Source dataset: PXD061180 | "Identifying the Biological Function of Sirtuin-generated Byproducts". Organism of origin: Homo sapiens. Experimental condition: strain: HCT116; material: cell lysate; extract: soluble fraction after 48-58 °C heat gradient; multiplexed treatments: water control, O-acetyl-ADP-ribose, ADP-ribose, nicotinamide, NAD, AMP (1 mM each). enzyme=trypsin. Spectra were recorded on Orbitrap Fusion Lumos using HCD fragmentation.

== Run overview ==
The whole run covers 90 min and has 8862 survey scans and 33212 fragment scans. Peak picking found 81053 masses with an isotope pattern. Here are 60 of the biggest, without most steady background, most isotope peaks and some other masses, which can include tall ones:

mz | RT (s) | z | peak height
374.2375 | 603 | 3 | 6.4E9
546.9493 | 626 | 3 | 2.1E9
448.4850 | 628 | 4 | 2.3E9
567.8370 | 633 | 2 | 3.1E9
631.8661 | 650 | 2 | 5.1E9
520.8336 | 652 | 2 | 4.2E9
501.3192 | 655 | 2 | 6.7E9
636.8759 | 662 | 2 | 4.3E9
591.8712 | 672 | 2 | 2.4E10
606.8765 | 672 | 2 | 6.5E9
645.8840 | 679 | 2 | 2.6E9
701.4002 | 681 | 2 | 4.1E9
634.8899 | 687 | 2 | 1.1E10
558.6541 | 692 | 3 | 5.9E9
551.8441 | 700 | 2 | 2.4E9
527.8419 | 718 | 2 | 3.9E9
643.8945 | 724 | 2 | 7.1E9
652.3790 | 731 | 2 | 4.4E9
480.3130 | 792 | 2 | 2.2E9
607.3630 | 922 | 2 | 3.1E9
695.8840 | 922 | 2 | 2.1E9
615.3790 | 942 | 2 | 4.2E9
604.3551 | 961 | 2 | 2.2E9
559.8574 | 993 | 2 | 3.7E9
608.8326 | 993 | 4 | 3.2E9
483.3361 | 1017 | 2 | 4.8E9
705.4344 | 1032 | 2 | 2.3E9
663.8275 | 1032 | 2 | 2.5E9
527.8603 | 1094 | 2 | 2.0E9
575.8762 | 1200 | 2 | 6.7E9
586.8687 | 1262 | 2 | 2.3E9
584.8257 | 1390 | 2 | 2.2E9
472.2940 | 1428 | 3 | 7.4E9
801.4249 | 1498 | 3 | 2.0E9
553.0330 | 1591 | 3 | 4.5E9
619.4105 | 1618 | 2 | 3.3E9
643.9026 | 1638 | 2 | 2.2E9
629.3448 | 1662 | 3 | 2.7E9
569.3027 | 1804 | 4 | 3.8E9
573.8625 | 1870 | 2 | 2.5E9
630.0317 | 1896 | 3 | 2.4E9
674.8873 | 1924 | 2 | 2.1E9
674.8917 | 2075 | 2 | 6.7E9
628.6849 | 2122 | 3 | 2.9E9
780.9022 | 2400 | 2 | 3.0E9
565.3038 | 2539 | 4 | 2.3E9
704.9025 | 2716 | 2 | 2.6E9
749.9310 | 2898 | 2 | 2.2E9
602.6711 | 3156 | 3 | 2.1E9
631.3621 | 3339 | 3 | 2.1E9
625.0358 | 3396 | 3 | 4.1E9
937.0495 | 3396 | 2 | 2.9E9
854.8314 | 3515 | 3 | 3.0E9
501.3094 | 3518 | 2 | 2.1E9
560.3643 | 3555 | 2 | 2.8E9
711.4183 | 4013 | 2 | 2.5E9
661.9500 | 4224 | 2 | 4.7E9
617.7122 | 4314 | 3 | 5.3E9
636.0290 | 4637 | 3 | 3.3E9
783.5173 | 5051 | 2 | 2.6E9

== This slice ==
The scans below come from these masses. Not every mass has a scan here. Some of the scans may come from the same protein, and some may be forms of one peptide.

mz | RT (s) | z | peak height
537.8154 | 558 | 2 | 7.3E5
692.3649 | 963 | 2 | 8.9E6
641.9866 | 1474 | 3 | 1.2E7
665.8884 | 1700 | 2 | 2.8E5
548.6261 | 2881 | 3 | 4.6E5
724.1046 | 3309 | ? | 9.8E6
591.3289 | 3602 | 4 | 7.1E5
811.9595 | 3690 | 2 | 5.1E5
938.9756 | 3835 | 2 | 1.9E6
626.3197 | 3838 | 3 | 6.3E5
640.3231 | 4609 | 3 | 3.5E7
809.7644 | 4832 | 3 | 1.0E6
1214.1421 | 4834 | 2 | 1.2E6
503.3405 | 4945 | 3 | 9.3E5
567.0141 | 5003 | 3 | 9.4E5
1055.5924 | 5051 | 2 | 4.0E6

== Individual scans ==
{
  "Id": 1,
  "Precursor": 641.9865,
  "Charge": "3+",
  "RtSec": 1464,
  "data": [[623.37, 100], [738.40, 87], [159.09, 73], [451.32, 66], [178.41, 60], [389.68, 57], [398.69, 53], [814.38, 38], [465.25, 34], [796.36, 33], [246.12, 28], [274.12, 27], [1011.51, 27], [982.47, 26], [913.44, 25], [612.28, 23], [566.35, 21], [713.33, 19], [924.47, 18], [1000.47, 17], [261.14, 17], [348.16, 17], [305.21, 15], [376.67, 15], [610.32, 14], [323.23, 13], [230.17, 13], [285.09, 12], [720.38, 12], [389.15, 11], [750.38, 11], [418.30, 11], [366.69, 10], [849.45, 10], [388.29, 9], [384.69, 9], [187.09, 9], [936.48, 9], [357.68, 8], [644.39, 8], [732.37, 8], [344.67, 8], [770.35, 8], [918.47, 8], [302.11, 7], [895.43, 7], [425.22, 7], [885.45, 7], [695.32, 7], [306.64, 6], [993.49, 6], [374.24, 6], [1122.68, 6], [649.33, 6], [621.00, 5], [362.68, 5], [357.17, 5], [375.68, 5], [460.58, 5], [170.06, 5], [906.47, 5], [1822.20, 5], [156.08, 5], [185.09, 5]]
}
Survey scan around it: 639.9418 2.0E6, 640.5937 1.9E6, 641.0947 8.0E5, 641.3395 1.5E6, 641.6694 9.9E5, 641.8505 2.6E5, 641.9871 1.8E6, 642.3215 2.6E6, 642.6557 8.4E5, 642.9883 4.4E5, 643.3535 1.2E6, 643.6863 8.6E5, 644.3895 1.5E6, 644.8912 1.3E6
Best hit: [TMTpro]-C[Carbamidomethyl]M[Oxidation]TTVSWDGDK[TMTpro] (99%)
Protein: Retinol-binding protein 1 (RBP1, P09455)
Fragment annotation: 159.09: imm(W) | 246.12: int SW-CO | 274.12: int SW | 302.11: int WD | 305.21: tag ion | 389.15: int SWD | 451.32: y1 | 465.25: b1 | 566.35: y2 | 612.28: b2 | 623.37: y3 | 649.33: b3-CH4SO | 695.32: b3-H2O | 713.33: b3 | 720.38: y4-H2O | 738.40: y4 | 750.38: b4-CH4SO | 796.36: b4-H2O | 814.38: b4 | 849.45: b5-CH4SO | 885.45: a5 | 895.43: b5-H2O | 906.47: y5-H2O | 913.44: b5 | 924.47: y5 | 936.48: b6-CH4SO | 982.47: b6-H2O | 993.49: y6-H2O | 1000.47: b6 | 1011.51: y6

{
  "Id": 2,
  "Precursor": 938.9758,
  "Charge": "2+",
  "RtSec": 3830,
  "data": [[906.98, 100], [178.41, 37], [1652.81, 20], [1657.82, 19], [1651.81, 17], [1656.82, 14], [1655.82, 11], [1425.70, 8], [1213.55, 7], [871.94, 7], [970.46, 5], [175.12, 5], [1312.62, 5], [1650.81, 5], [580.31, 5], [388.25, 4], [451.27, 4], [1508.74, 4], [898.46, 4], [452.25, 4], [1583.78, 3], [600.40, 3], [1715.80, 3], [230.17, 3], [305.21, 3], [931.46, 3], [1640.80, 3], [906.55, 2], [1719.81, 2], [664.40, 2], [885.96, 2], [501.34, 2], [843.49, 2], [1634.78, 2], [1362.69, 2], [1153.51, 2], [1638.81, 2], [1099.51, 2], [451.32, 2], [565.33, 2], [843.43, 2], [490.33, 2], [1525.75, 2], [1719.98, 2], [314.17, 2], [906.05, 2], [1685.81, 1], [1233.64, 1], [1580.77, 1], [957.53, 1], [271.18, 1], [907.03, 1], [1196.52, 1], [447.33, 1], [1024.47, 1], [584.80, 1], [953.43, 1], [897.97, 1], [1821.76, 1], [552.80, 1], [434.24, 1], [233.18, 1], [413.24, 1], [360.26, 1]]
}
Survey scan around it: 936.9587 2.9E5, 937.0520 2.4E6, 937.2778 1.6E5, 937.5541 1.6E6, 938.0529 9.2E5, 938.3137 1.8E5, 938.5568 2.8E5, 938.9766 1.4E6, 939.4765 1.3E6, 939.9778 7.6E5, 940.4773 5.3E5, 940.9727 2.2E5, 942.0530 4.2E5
Best hit: [TMTpro]-M[Oxidation]LVNENFEEYLR (99%)
Protein: Retinol-binding protein 1 (RBP1, P09455)
Fragment annotation: 175.12: y1 | 271.18: y2-NH3 | 305.21: tag ion | 434.24: y3-NH3 | 451.27: y3 | 452.25: b1 | 501.34: b2-CH4SO | 565.33: b2 | 580.31: y4 | 600.40: b3-CH4SO | 664.40: b3 | 843.49: b5-CH4SO | 906.98: precursor-CH4SO++ | 953.43: y7-NH3 | 957.53: b6-CH4SO | 970.46: y7 | 1099.51: y8 | 1196.52: y9-NH3 | 1213.55: y9 | 1233.64: b8-CH4SO | 1312.62: y10 | 1362.69: b9-CH4SO | 1425.70: y11 | 1525.75: b10-CH4SO | 1685.81: b11-NH3

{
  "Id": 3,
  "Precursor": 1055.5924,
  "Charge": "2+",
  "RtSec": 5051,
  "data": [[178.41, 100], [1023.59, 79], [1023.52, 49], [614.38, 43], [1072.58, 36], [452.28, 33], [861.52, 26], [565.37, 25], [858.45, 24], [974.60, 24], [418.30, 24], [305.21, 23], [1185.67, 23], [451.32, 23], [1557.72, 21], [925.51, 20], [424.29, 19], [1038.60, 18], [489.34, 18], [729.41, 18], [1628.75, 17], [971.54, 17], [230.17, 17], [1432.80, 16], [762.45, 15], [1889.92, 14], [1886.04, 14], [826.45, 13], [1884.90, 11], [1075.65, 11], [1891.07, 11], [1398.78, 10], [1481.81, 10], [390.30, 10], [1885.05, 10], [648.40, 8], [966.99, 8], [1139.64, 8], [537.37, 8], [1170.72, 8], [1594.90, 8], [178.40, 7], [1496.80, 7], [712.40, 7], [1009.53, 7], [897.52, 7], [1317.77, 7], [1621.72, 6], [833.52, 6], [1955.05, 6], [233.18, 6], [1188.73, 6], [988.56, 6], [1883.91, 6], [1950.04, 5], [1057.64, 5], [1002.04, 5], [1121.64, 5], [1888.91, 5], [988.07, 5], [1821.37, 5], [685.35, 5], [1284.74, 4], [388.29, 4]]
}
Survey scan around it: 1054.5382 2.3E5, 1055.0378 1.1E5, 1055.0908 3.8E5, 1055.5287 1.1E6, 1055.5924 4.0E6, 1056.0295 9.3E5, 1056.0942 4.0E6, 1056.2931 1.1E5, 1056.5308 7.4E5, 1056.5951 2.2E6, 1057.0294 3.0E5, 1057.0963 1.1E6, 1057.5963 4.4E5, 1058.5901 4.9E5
Best hit: [TMTpro]-FLM[Oxidation]NVITIEDYK[TMTpro] (99%)
Protein: CDK2-associated and cullin domain-containing protein 1 (CACUL1, Q86Y37)
Fragment annotation: 305.21: tag ion | 424.29: a1 | 451.32: y1 | 452.28: b1 | 537.37: a2 | 565.37: b2 | 614.38: y2 | 648.40: b3-CH4SO | 712.40: b3 | 729.41: y3 | 762.45: b4-CH4SO | 826.45: b4 | 858.45: y4 | 861.52: b5-CH4SO | 897.52: a5 | 925.51: b5 | 971.54: y5 | 974.60: b6-CH4SO | 1023.59: precursor-CH4SO++ | 1038.60: b6 | 1072.58: y6 | 1075.65: b7-CH4SO | 1121.64: b7-H2O | 1139.64: b7 | 1185.67: y7 | 1188.73: b8-CH4SO | 1284.74: y8 | 1317.77: b9-CH4SO | 1398.78: y9 | 1432.80: b10-CH4SO | 1481.81: y10-CH4SO | 1496.80: b10 | 1594.90: y11-CH4SO

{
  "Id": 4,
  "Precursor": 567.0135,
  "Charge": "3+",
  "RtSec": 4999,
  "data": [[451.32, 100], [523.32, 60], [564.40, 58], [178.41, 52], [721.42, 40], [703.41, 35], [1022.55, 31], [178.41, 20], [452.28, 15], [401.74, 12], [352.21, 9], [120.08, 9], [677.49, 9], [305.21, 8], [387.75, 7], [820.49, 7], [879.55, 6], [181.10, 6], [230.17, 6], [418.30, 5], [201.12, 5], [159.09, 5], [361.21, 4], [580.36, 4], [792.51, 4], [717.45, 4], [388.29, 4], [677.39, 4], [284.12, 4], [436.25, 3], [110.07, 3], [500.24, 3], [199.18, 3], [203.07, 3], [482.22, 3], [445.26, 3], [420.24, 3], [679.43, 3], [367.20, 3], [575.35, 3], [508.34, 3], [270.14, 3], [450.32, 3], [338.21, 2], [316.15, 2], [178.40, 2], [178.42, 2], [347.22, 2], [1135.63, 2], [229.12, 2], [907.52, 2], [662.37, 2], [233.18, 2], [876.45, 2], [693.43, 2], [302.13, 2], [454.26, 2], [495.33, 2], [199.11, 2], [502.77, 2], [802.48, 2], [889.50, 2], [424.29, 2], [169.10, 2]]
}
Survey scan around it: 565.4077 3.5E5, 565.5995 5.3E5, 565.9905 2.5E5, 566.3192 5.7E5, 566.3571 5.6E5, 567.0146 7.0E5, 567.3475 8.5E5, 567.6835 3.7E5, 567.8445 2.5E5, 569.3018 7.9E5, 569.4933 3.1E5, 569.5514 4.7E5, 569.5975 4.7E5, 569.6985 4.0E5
Best hit: [TMTpro]-FAPTVSDLLK[TMTpro] (99%)
Protein: Putative protein SNX29P2 (SNX29P2, Q8IUI4) (or a close relative)
Fragment annotation: 120.08: imm(F) | 169.10: int AP | 181.10: int PT-H2O | 199.11: int PT | 201.12: int TV | 203.07: int SD | 229.12: int DL | 270.14: int APT | 284.12: int VSD-H2O | 302.13: int VSD | 305.21: tag ion | 316.15: int SDL | 424.29: a1 | 451.32: y1 | 452.28: b1 | 495.33: a2 | 500.24: int PTVSD | 523.32: b2 | 564.40: y2 | 677.49: y3 | 693.43: a4 | 703.41: b4-H2O | 721.42: b4 | 792.51: y4 | 802.48: b5-H2O | 820.49: b5 | 879.55: y5 | 889.50: b6-H2O | 907.52: b6 | 1022.55: b7 | 1135.63: b8

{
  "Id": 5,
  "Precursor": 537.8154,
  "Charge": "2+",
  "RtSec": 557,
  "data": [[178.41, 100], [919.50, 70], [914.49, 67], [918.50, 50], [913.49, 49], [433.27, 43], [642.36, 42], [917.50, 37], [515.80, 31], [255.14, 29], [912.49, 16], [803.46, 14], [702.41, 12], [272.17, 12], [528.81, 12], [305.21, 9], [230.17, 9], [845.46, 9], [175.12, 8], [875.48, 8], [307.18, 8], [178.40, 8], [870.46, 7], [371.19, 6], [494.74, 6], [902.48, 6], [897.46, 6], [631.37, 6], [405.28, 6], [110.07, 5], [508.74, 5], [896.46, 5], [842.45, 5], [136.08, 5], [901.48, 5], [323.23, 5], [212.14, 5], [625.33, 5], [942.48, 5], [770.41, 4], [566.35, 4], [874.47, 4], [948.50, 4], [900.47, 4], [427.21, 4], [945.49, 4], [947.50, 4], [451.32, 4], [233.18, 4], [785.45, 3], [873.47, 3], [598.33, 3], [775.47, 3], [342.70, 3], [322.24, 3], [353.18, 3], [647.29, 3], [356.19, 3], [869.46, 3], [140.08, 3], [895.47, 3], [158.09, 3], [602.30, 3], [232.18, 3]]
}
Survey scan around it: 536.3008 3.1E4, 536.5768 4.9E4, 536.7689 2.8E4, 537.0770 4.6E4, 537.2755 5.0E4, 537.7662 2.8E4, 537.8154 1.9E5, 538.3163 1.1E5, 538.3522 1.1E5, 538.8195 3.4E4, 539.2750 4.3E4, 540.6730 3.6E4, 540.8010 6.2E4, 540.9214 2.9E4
Best hit: [TMTpro]-QPTATPR (75%)
Protein: Dynamin-binding protein (DNMBP, Q6XZF7), if the peptide is right
Fragment annotation: 158.09: y1-NH3 | 175.12: y1 | 255.14: y2-NH3 | 272.17: y2 | 305.21: tag ion | 356.19: y3-NH3 | 371.19: int PTAT | 405.28: a1 | 433.27: b1 | 528.81: precursor-H2O++ | 625.33: y6-NH3 | 631.37: b3 | 642.36: y6 | 702.41: b4 | 775.47: a5 | 785.45: b5-H2O | 803.46: b5

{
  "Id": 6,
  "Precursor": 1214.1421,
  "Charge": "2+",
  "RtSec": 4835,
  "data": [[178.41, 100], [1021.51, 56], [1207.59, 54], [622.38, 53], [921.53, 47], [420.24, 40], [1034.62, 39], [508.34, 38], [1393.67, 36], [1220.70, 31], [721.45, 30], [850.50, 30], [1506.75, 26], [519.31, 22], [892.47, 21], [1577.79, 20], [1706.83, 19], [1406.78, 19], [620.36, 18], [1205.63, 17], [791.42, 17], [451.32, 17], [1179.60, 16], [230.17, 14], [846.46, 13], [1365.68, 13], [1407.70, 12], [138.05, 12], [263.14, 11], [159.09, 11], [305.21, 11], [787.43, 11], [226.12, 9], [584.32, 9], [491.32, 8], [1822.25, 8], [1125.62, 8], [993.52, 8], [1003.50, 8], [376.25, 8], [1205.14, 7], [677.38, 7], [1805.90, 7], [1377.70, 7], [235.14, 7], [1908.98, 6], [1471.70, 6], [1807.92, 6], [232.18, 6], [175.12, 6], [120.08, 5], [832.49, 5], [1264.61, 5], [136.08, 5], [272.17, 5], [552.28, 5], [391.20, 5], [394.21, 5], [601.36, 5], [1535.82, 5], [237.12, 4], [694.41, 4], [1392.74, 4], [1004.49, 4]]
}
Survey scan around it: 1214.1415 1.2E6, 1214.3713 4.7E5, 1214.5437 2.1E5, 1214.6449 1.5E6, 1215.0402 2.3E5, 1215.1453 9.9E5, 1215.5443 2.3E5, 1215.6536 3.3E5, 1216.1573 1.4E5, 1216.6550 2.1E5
Best hit: [TMTpro]-DVTGNTEWWLAEVNGK[TMTpro] (99%)
Protein: Dynamin-binding protein (DNMBP, Q6XZF7)
Fragment annotation: 159.09: imm(W) | 305.21: tag ion | 420.24: b1 | 451.32: y1 | 491.32: a2 | 508.34: y2 | 519.31: b2 | 620.36: b3 | 622.38: y3 | 677.38: b4 | 721.45: y4 | 791.42: b5 | 832.49: y5-H2O | 850.50: y5 | 892.47: b6 | 921.53: y6 | 993.52: a7 | 1003.50: b7-H2O | 1004.49: b7-NH3 | 1021.51: b7 | 1034.62: y7 | 1179.60: a8 | 1205.14: precursor-H2O++ | 1205.63: precursor-NH3++ | 1207.59: b8 | 1220.70: y8 | 1365.68: a9 | 1393.67: b9 | 1406.78: y9 | 1506.75: b10 | 1535.82: y10 | 1577.79: b11 | 1706.83: b12 | 1805.90: b13 | 1807.92: y13 | 1908.98: y14

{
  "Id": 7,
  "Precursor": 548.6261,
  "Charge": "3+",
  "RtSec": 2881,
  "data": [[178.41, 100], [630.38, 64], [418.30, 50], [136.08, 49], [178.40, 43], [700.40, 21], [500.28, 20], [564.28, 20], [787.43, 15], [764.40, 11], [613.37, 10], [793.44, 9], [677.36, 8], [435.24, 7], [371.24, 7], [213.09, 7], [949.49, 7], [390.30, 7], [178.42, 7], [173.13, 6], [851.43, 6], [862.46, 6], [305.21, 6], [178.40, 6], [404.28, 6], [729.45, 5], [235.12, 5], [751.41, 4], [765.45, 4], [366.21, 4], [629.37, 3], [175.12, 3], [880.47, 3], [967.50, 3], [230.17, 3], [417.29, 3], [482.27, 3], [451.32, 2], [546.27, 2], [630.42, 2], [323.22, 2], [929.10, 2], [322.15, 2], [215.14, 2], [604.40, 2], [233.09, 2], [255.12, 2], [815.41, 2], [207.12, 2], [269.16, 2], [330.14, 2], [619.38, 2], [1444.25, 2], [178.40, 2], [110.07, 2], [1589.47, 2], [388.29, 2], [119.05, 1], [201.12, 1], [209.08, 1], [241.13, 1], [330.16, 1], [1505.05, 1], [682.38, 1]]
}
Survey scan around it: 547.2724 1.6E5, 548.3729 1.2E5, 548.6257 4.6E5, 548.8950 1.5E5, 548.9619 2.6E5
Best hit: [TMTpro]-LPDYSSIEIM[Oxidation]R (99%)
Protein: E3 ubiquitin-protein ligase TRIP12 (TRIP12, Q14669)
Fragment annotation: 136.08: imm(Y) | 173.13: int SI-CO | 175.12: y1 | 201.12: int SI | 213.09: int PD | 305.21: tag ion | 322.15: y2 | 330.16: int SIE | 371.24: y3-CH4SO | 390.30: a1 | 418.30: b1 | 435.24: y3 | 500.28: y4-CH4SO | 546.27: y4-H2O | 564.28: y4 | 613.37: y5-CH4SO | 630.38: b3 | 677.36: y5 | 700.40: y6-CH4SO | 764.40: y6 | 765.45: a4 | 787.43: y7-CH4SO | 793.44: b4 | 851.43: y7 | 862.46: b5-H2O | 880.47: b5 | 949.49: b6-H2O | 967.50: b6

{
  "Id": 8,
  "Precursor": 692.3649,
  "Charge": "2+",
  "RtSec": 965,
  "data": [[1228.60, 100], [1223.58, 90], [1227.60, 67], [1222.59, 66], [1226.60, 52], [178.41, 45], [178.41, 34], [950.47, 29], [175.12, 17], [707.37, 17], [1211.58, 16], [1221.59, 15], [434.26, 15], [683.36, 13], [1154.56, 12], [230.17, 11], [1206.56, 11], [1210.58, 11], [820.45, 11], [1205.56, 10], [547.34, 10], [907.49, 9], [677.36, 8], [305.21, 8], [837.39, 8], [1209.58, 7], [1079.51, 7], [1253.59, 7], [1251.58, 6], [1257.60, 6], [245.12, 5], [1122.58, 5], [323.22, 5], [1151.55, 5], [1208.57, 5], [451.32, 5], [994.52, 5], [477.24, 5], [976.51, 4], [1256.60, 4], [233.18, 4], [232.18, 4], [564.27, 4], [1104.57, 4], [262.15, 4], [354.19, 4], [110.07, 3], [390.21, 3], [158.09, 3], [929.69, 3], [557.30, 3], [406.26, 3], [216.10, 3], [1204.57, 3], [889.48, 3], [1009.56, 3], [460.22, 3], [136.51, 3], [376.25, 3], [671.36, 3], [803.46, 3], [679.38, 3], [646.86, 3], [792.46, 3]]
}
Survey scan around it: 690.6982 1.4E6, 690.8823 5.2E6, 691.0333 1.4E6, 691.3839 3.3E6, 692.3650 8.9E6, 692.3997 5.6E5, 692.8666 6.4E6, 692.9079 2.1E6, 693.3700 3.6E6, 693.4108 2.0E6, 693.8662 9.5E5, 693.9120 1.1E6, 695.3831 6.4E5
Best hit: [TMTpro]-ELC[Carbamidomethyl]LSSQSR (99%)
Protein: Dynamin-binding protein (DNMBP, Q6XZF7)
Fragment annotation: 158.09: y1-NH3 | 175.12: y1 | 245.12: y2-NH3 | 262.15: y2 | 305.21: tag ion | 390.21: y3 | 406.26: a1 | 434.26: b1 | 460.22: y4-NH3 | 477.24: y4 | 547.34: b2 | 564.27: y5 | 677.36: y6 | 679.38: a3 | 683.36: precursor-H2O++ | 707.37: b3 | 792.46: a4 | 820.45: b4 | 837.39: y7 | 889.48: b5-H2O | 907.49: b5 | 950.47: y8 | 976.51: b6-H2O | 994.52: b6 | 1104.57: b7-H2O | 1122.58: b7

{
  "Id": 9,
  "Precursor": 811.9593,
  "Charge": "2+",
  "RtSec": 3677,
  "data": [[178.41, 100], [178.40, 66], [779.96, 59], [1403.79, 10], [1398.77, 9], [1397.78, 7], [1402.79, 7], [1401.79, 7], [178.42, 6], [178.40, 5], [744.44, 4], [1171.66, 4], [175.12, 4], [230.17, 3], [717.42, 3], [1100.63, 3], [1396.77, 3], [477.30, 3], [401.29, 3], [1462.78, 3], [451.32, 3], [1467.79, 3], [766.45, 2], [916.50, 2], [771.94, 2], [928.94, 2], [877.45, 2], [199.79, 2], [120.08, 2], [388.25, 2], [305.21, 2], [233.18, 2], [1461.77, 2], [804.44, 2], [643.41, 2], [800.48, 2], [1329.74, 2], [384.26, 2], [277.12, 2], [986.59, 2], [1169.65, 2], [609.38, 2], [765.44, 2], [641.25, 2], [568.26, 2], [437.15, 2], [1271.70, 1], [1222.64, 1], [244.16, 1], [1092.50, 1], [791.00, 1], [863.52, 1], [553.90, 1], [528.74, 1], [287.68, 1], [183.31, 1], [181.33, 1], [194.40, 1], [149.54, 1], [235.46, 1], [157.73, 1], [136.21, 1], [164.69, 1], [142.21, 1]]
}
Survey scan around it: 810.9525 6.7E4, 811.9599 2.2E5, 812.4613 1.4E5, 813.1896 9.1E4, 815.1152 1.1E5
Best hit: [TMTpro]-M[Oxidation]ANLTELELIR (85%)
Protein: Volume-regulated anion channel subunit LRRC8A (LRRC8A, Q8IWT6)
Fragment annotation: 175.12: y1 | 305.21: tag ion | 384.26: y3-NH3 | 401.29: y3 | 643.41: y5 | 779.96: precursor-CH4SO++ | 916.50: b6-CH4SO | 986.59: y8 | 1100.63: y9 | 1171.66: y10 | 1222.64: b8

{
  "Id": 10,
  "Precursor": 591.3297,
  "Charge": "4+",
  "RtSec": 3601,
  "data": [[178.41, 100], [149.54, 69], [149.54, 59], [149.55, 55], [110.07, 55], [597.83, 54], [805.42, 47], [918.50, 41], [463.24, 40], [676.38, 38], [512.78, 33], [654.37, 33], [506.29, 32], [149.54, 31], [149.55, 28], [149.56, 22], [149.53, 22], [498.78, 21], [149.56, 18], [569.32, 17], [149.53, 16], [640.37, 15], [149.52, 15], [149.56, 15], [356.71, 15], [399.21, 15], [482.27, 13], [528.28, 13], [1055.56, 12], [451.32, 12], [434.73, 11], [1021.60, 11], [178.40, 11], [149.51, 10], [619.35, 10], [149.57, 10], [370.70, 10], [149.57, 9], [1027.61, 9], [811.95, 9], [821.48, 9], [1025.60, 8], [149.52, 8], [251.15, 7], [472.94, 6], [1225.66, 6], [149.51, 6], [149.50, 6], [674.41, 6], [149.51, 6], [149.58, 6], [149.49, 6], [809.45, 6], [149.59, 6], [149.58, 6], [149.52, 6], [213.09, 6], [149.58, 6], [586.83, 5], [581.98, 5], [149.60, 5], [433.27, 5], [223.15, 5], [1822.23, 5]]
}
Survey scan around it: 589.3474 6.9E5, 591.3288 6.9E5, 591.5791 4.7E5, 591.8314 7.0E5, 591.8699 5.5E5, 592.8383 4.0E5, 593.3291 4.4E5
Best hit: [TMTpro]-SGGPHGAGVLGLHLEGPFISR (99%)
Protein: N-acetylglucosamine-6-phosphate deacetylase (AMDHD2, Q9Y303)
Fragment annotation: 110.07: imm(H) | 223.15: int LH-CO | 251.15: int LH | 370.70: b5++ | 399.21: b6++ | 434.73: b7++ | 463.24: b8++ | 482.27: b13+++ | 506.29: b3 | 512.78: b9++ | 528.28: y9++ | 569.32: b10++ | 581.98: b16+++ | 586.83: precursor-H2O++++ | 597.83: b11++ | 619.35: y5 | 654.37: b12++ | 676.38: y6 | 805.42: y7 | 811.95: y16++ | 918.50: y8 | 1055.56: y9 | 1225.66: y11

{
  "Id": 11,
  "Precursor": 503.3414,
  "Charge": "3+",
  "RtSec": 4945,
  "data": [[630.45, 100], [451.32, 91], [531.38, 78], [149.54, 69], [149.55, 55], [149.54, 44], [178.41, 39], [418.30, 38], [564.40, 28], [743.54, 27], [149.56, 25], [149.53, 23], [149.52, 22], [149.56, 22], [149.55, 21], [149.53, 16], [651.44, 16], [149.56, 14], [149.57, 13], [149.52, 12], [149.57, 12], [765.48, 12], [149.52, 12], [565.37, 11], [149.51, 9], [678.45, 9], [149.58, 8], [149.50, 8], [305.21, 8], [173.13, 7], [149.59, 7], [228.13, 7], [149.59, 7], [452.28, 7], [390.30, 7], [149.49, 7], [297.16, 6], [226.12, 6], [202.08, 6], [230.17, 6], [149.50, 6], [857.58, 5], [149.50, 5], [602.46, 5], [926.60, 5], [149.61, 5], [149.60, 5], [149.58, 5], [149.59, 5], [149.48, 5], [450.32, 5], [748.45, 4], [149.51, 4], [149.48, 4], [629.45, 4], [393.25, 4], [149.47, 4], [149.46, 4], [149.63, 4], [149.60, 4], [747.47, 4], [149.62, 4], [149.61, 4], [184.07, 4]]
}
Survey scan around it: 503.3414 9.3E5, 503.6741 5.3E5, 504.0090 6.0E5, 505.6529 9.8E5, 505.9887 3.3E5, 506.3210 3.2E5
Best hit: [TMTpro]-LIVLNSLK[TMTpro] (80%) or [TMTpro]-LLVLNSLK[TMTpro] (15%)
These differ only by I and L, which have the same mass.
Protein: Volume-regulated anion channel subunit LRRC8A (LRRC8A, Q8IWT6) (or a close relative)
Fragment annotation for the first candidate: 184.07: int NS-H2O | 202.08: int NS | 228.13: int LN | 305.21: tag ion | 390.30: a1 | 418.30: b1 | 451.32: y1 | 531.38: b2 | 564.40: y2 | 602.46: a3 | 630.45: b3 | 651.44: y3 | 743.54: b4 | 747.47: y4-H2O | 748.45: y4-NH3 | 765.48: y4 | 857.58: b5 | 926.60: b6-H2O

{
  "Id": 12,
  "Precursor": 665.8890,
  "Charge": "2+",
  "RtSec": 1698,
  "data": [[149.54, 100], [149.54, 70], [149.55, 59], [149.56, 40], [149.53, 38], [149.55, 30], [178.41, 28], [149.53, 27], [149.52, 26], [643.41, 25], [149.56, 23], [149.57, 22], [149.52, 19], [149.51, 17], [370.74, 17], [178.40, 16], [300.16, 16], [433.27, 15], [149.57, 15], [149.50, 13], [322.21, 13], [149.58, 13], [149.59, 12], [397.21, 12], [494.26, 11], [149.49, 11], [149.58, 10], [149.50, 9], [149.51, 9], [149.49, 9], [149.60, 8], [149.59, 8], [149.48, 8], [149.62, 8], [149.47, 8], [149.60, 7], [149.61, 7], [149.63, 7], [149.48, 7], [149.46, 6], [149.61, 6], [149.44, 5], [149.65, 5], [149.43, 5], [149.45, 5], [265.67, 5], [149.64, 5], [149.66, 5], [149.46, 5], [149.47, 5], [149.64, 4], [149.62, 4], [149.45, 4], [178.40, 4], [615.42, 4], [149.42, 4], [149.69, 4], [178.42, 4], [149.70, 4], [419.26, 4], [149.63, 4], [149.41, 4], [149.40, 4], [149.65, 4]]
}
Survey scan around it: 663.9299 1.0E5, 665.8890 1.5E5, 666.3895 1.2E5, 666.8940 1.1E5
Best hit: [TMTpro]-QPLPPPPPPS (45%)
Protein: CDK2-associated and cullin domain-containing protein 1 (CACUL1, Q86Y37), if the peptide is right
Fragment annotation: 300.16: y3 | 397.21: y4 | 433.27: b1 | 494.26: y5 | 615.42: a3 | 643.41: b3

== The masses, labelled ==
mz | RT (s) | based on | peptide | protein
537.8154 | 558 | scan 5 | [TMTpro]-QPTATPR (uncertain) | DNMBP, if the peptide is right
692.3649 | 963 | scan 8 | [TMTpro]-ELC[Carbamidomethyl]LSSQSR | DNMBP
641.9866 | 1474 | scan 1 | [TMTpro]-C[Carbamidomethyl]M[Oxidation]TTVSWDGDK[TMTpro] | RBP1
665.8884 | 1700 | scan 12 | [TMTpro]-QPLPPPPPPS (only a guess) | CACUL1, if the peptide is right
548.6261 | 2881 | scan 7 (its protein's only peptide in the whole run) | [TMTpro]-LPDYSSIEIM[Oxidation]R | TRIP12 (rests on one peptide)
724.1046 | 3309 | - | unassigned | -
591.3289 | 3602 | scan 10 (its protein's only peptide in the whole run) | [TMTpro]-SGGPHGAGVLGLHLEGPFISR | AMDHD2 (rests on one peptide)
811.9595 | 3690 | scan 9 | [TMTpro]-M[Oxidation]ANLTELELIR | LRRC8A
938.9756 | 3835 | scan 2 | [TMTpro]-M[Oxidation]LVNENFEEYLR | RBP1
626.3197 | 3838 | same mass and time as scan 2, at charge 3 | [TMTpro]-M[Oxidation]LVNENFEEYLR | RBP1
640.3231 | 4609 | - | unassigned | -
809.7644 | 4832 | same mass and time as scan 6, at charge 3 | [TMTpro]-DVTGNTEWWLAEVNGK[TMTpro] | DNMBP
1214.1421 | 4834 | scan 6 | [TMTpro]-DVTGNTEWWLAEVNGK[TMTpro] | DNMBP
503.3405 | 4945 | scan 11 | [TMTpro]-LIVLNSLK[TMTpro] (I or L uncertain) | LRRC8A (or a close relative)
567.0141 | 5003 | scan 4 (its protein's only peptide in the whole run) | [TMTpro]-FAPTVSDLLK[TMTpro] | SNX29P2 (or a close relative) (rests on one peptide)
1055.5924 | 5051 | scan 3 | [TMTpro]-FLM[Oxidation]NVITIEDYK[TMTpro] | CACUL1

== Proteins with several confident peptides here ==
- Scans 1 and 2: 2 peptides of Retinol-binding protein 1 (RBP1, P09455). These scans cover residues 11-22 and 83-93 of its 135 residues.
- Scans 6 and 8: 2 peptides of Dynamin-binding protein (DNMBP, Q6XZF7). These scans cover residues 123-131 and 1547-1562 of its 1577 residues. Scan 5 may belong here too.
- Scans 9 and 11: 2 peptides of Volume-regulated anion channel subunit LRRC8A (LRRC8A, Q8IWT6). These scans cover residues 581-588 and 590-600 of its 810 residues. 1 of the peptides could also come from a close relative.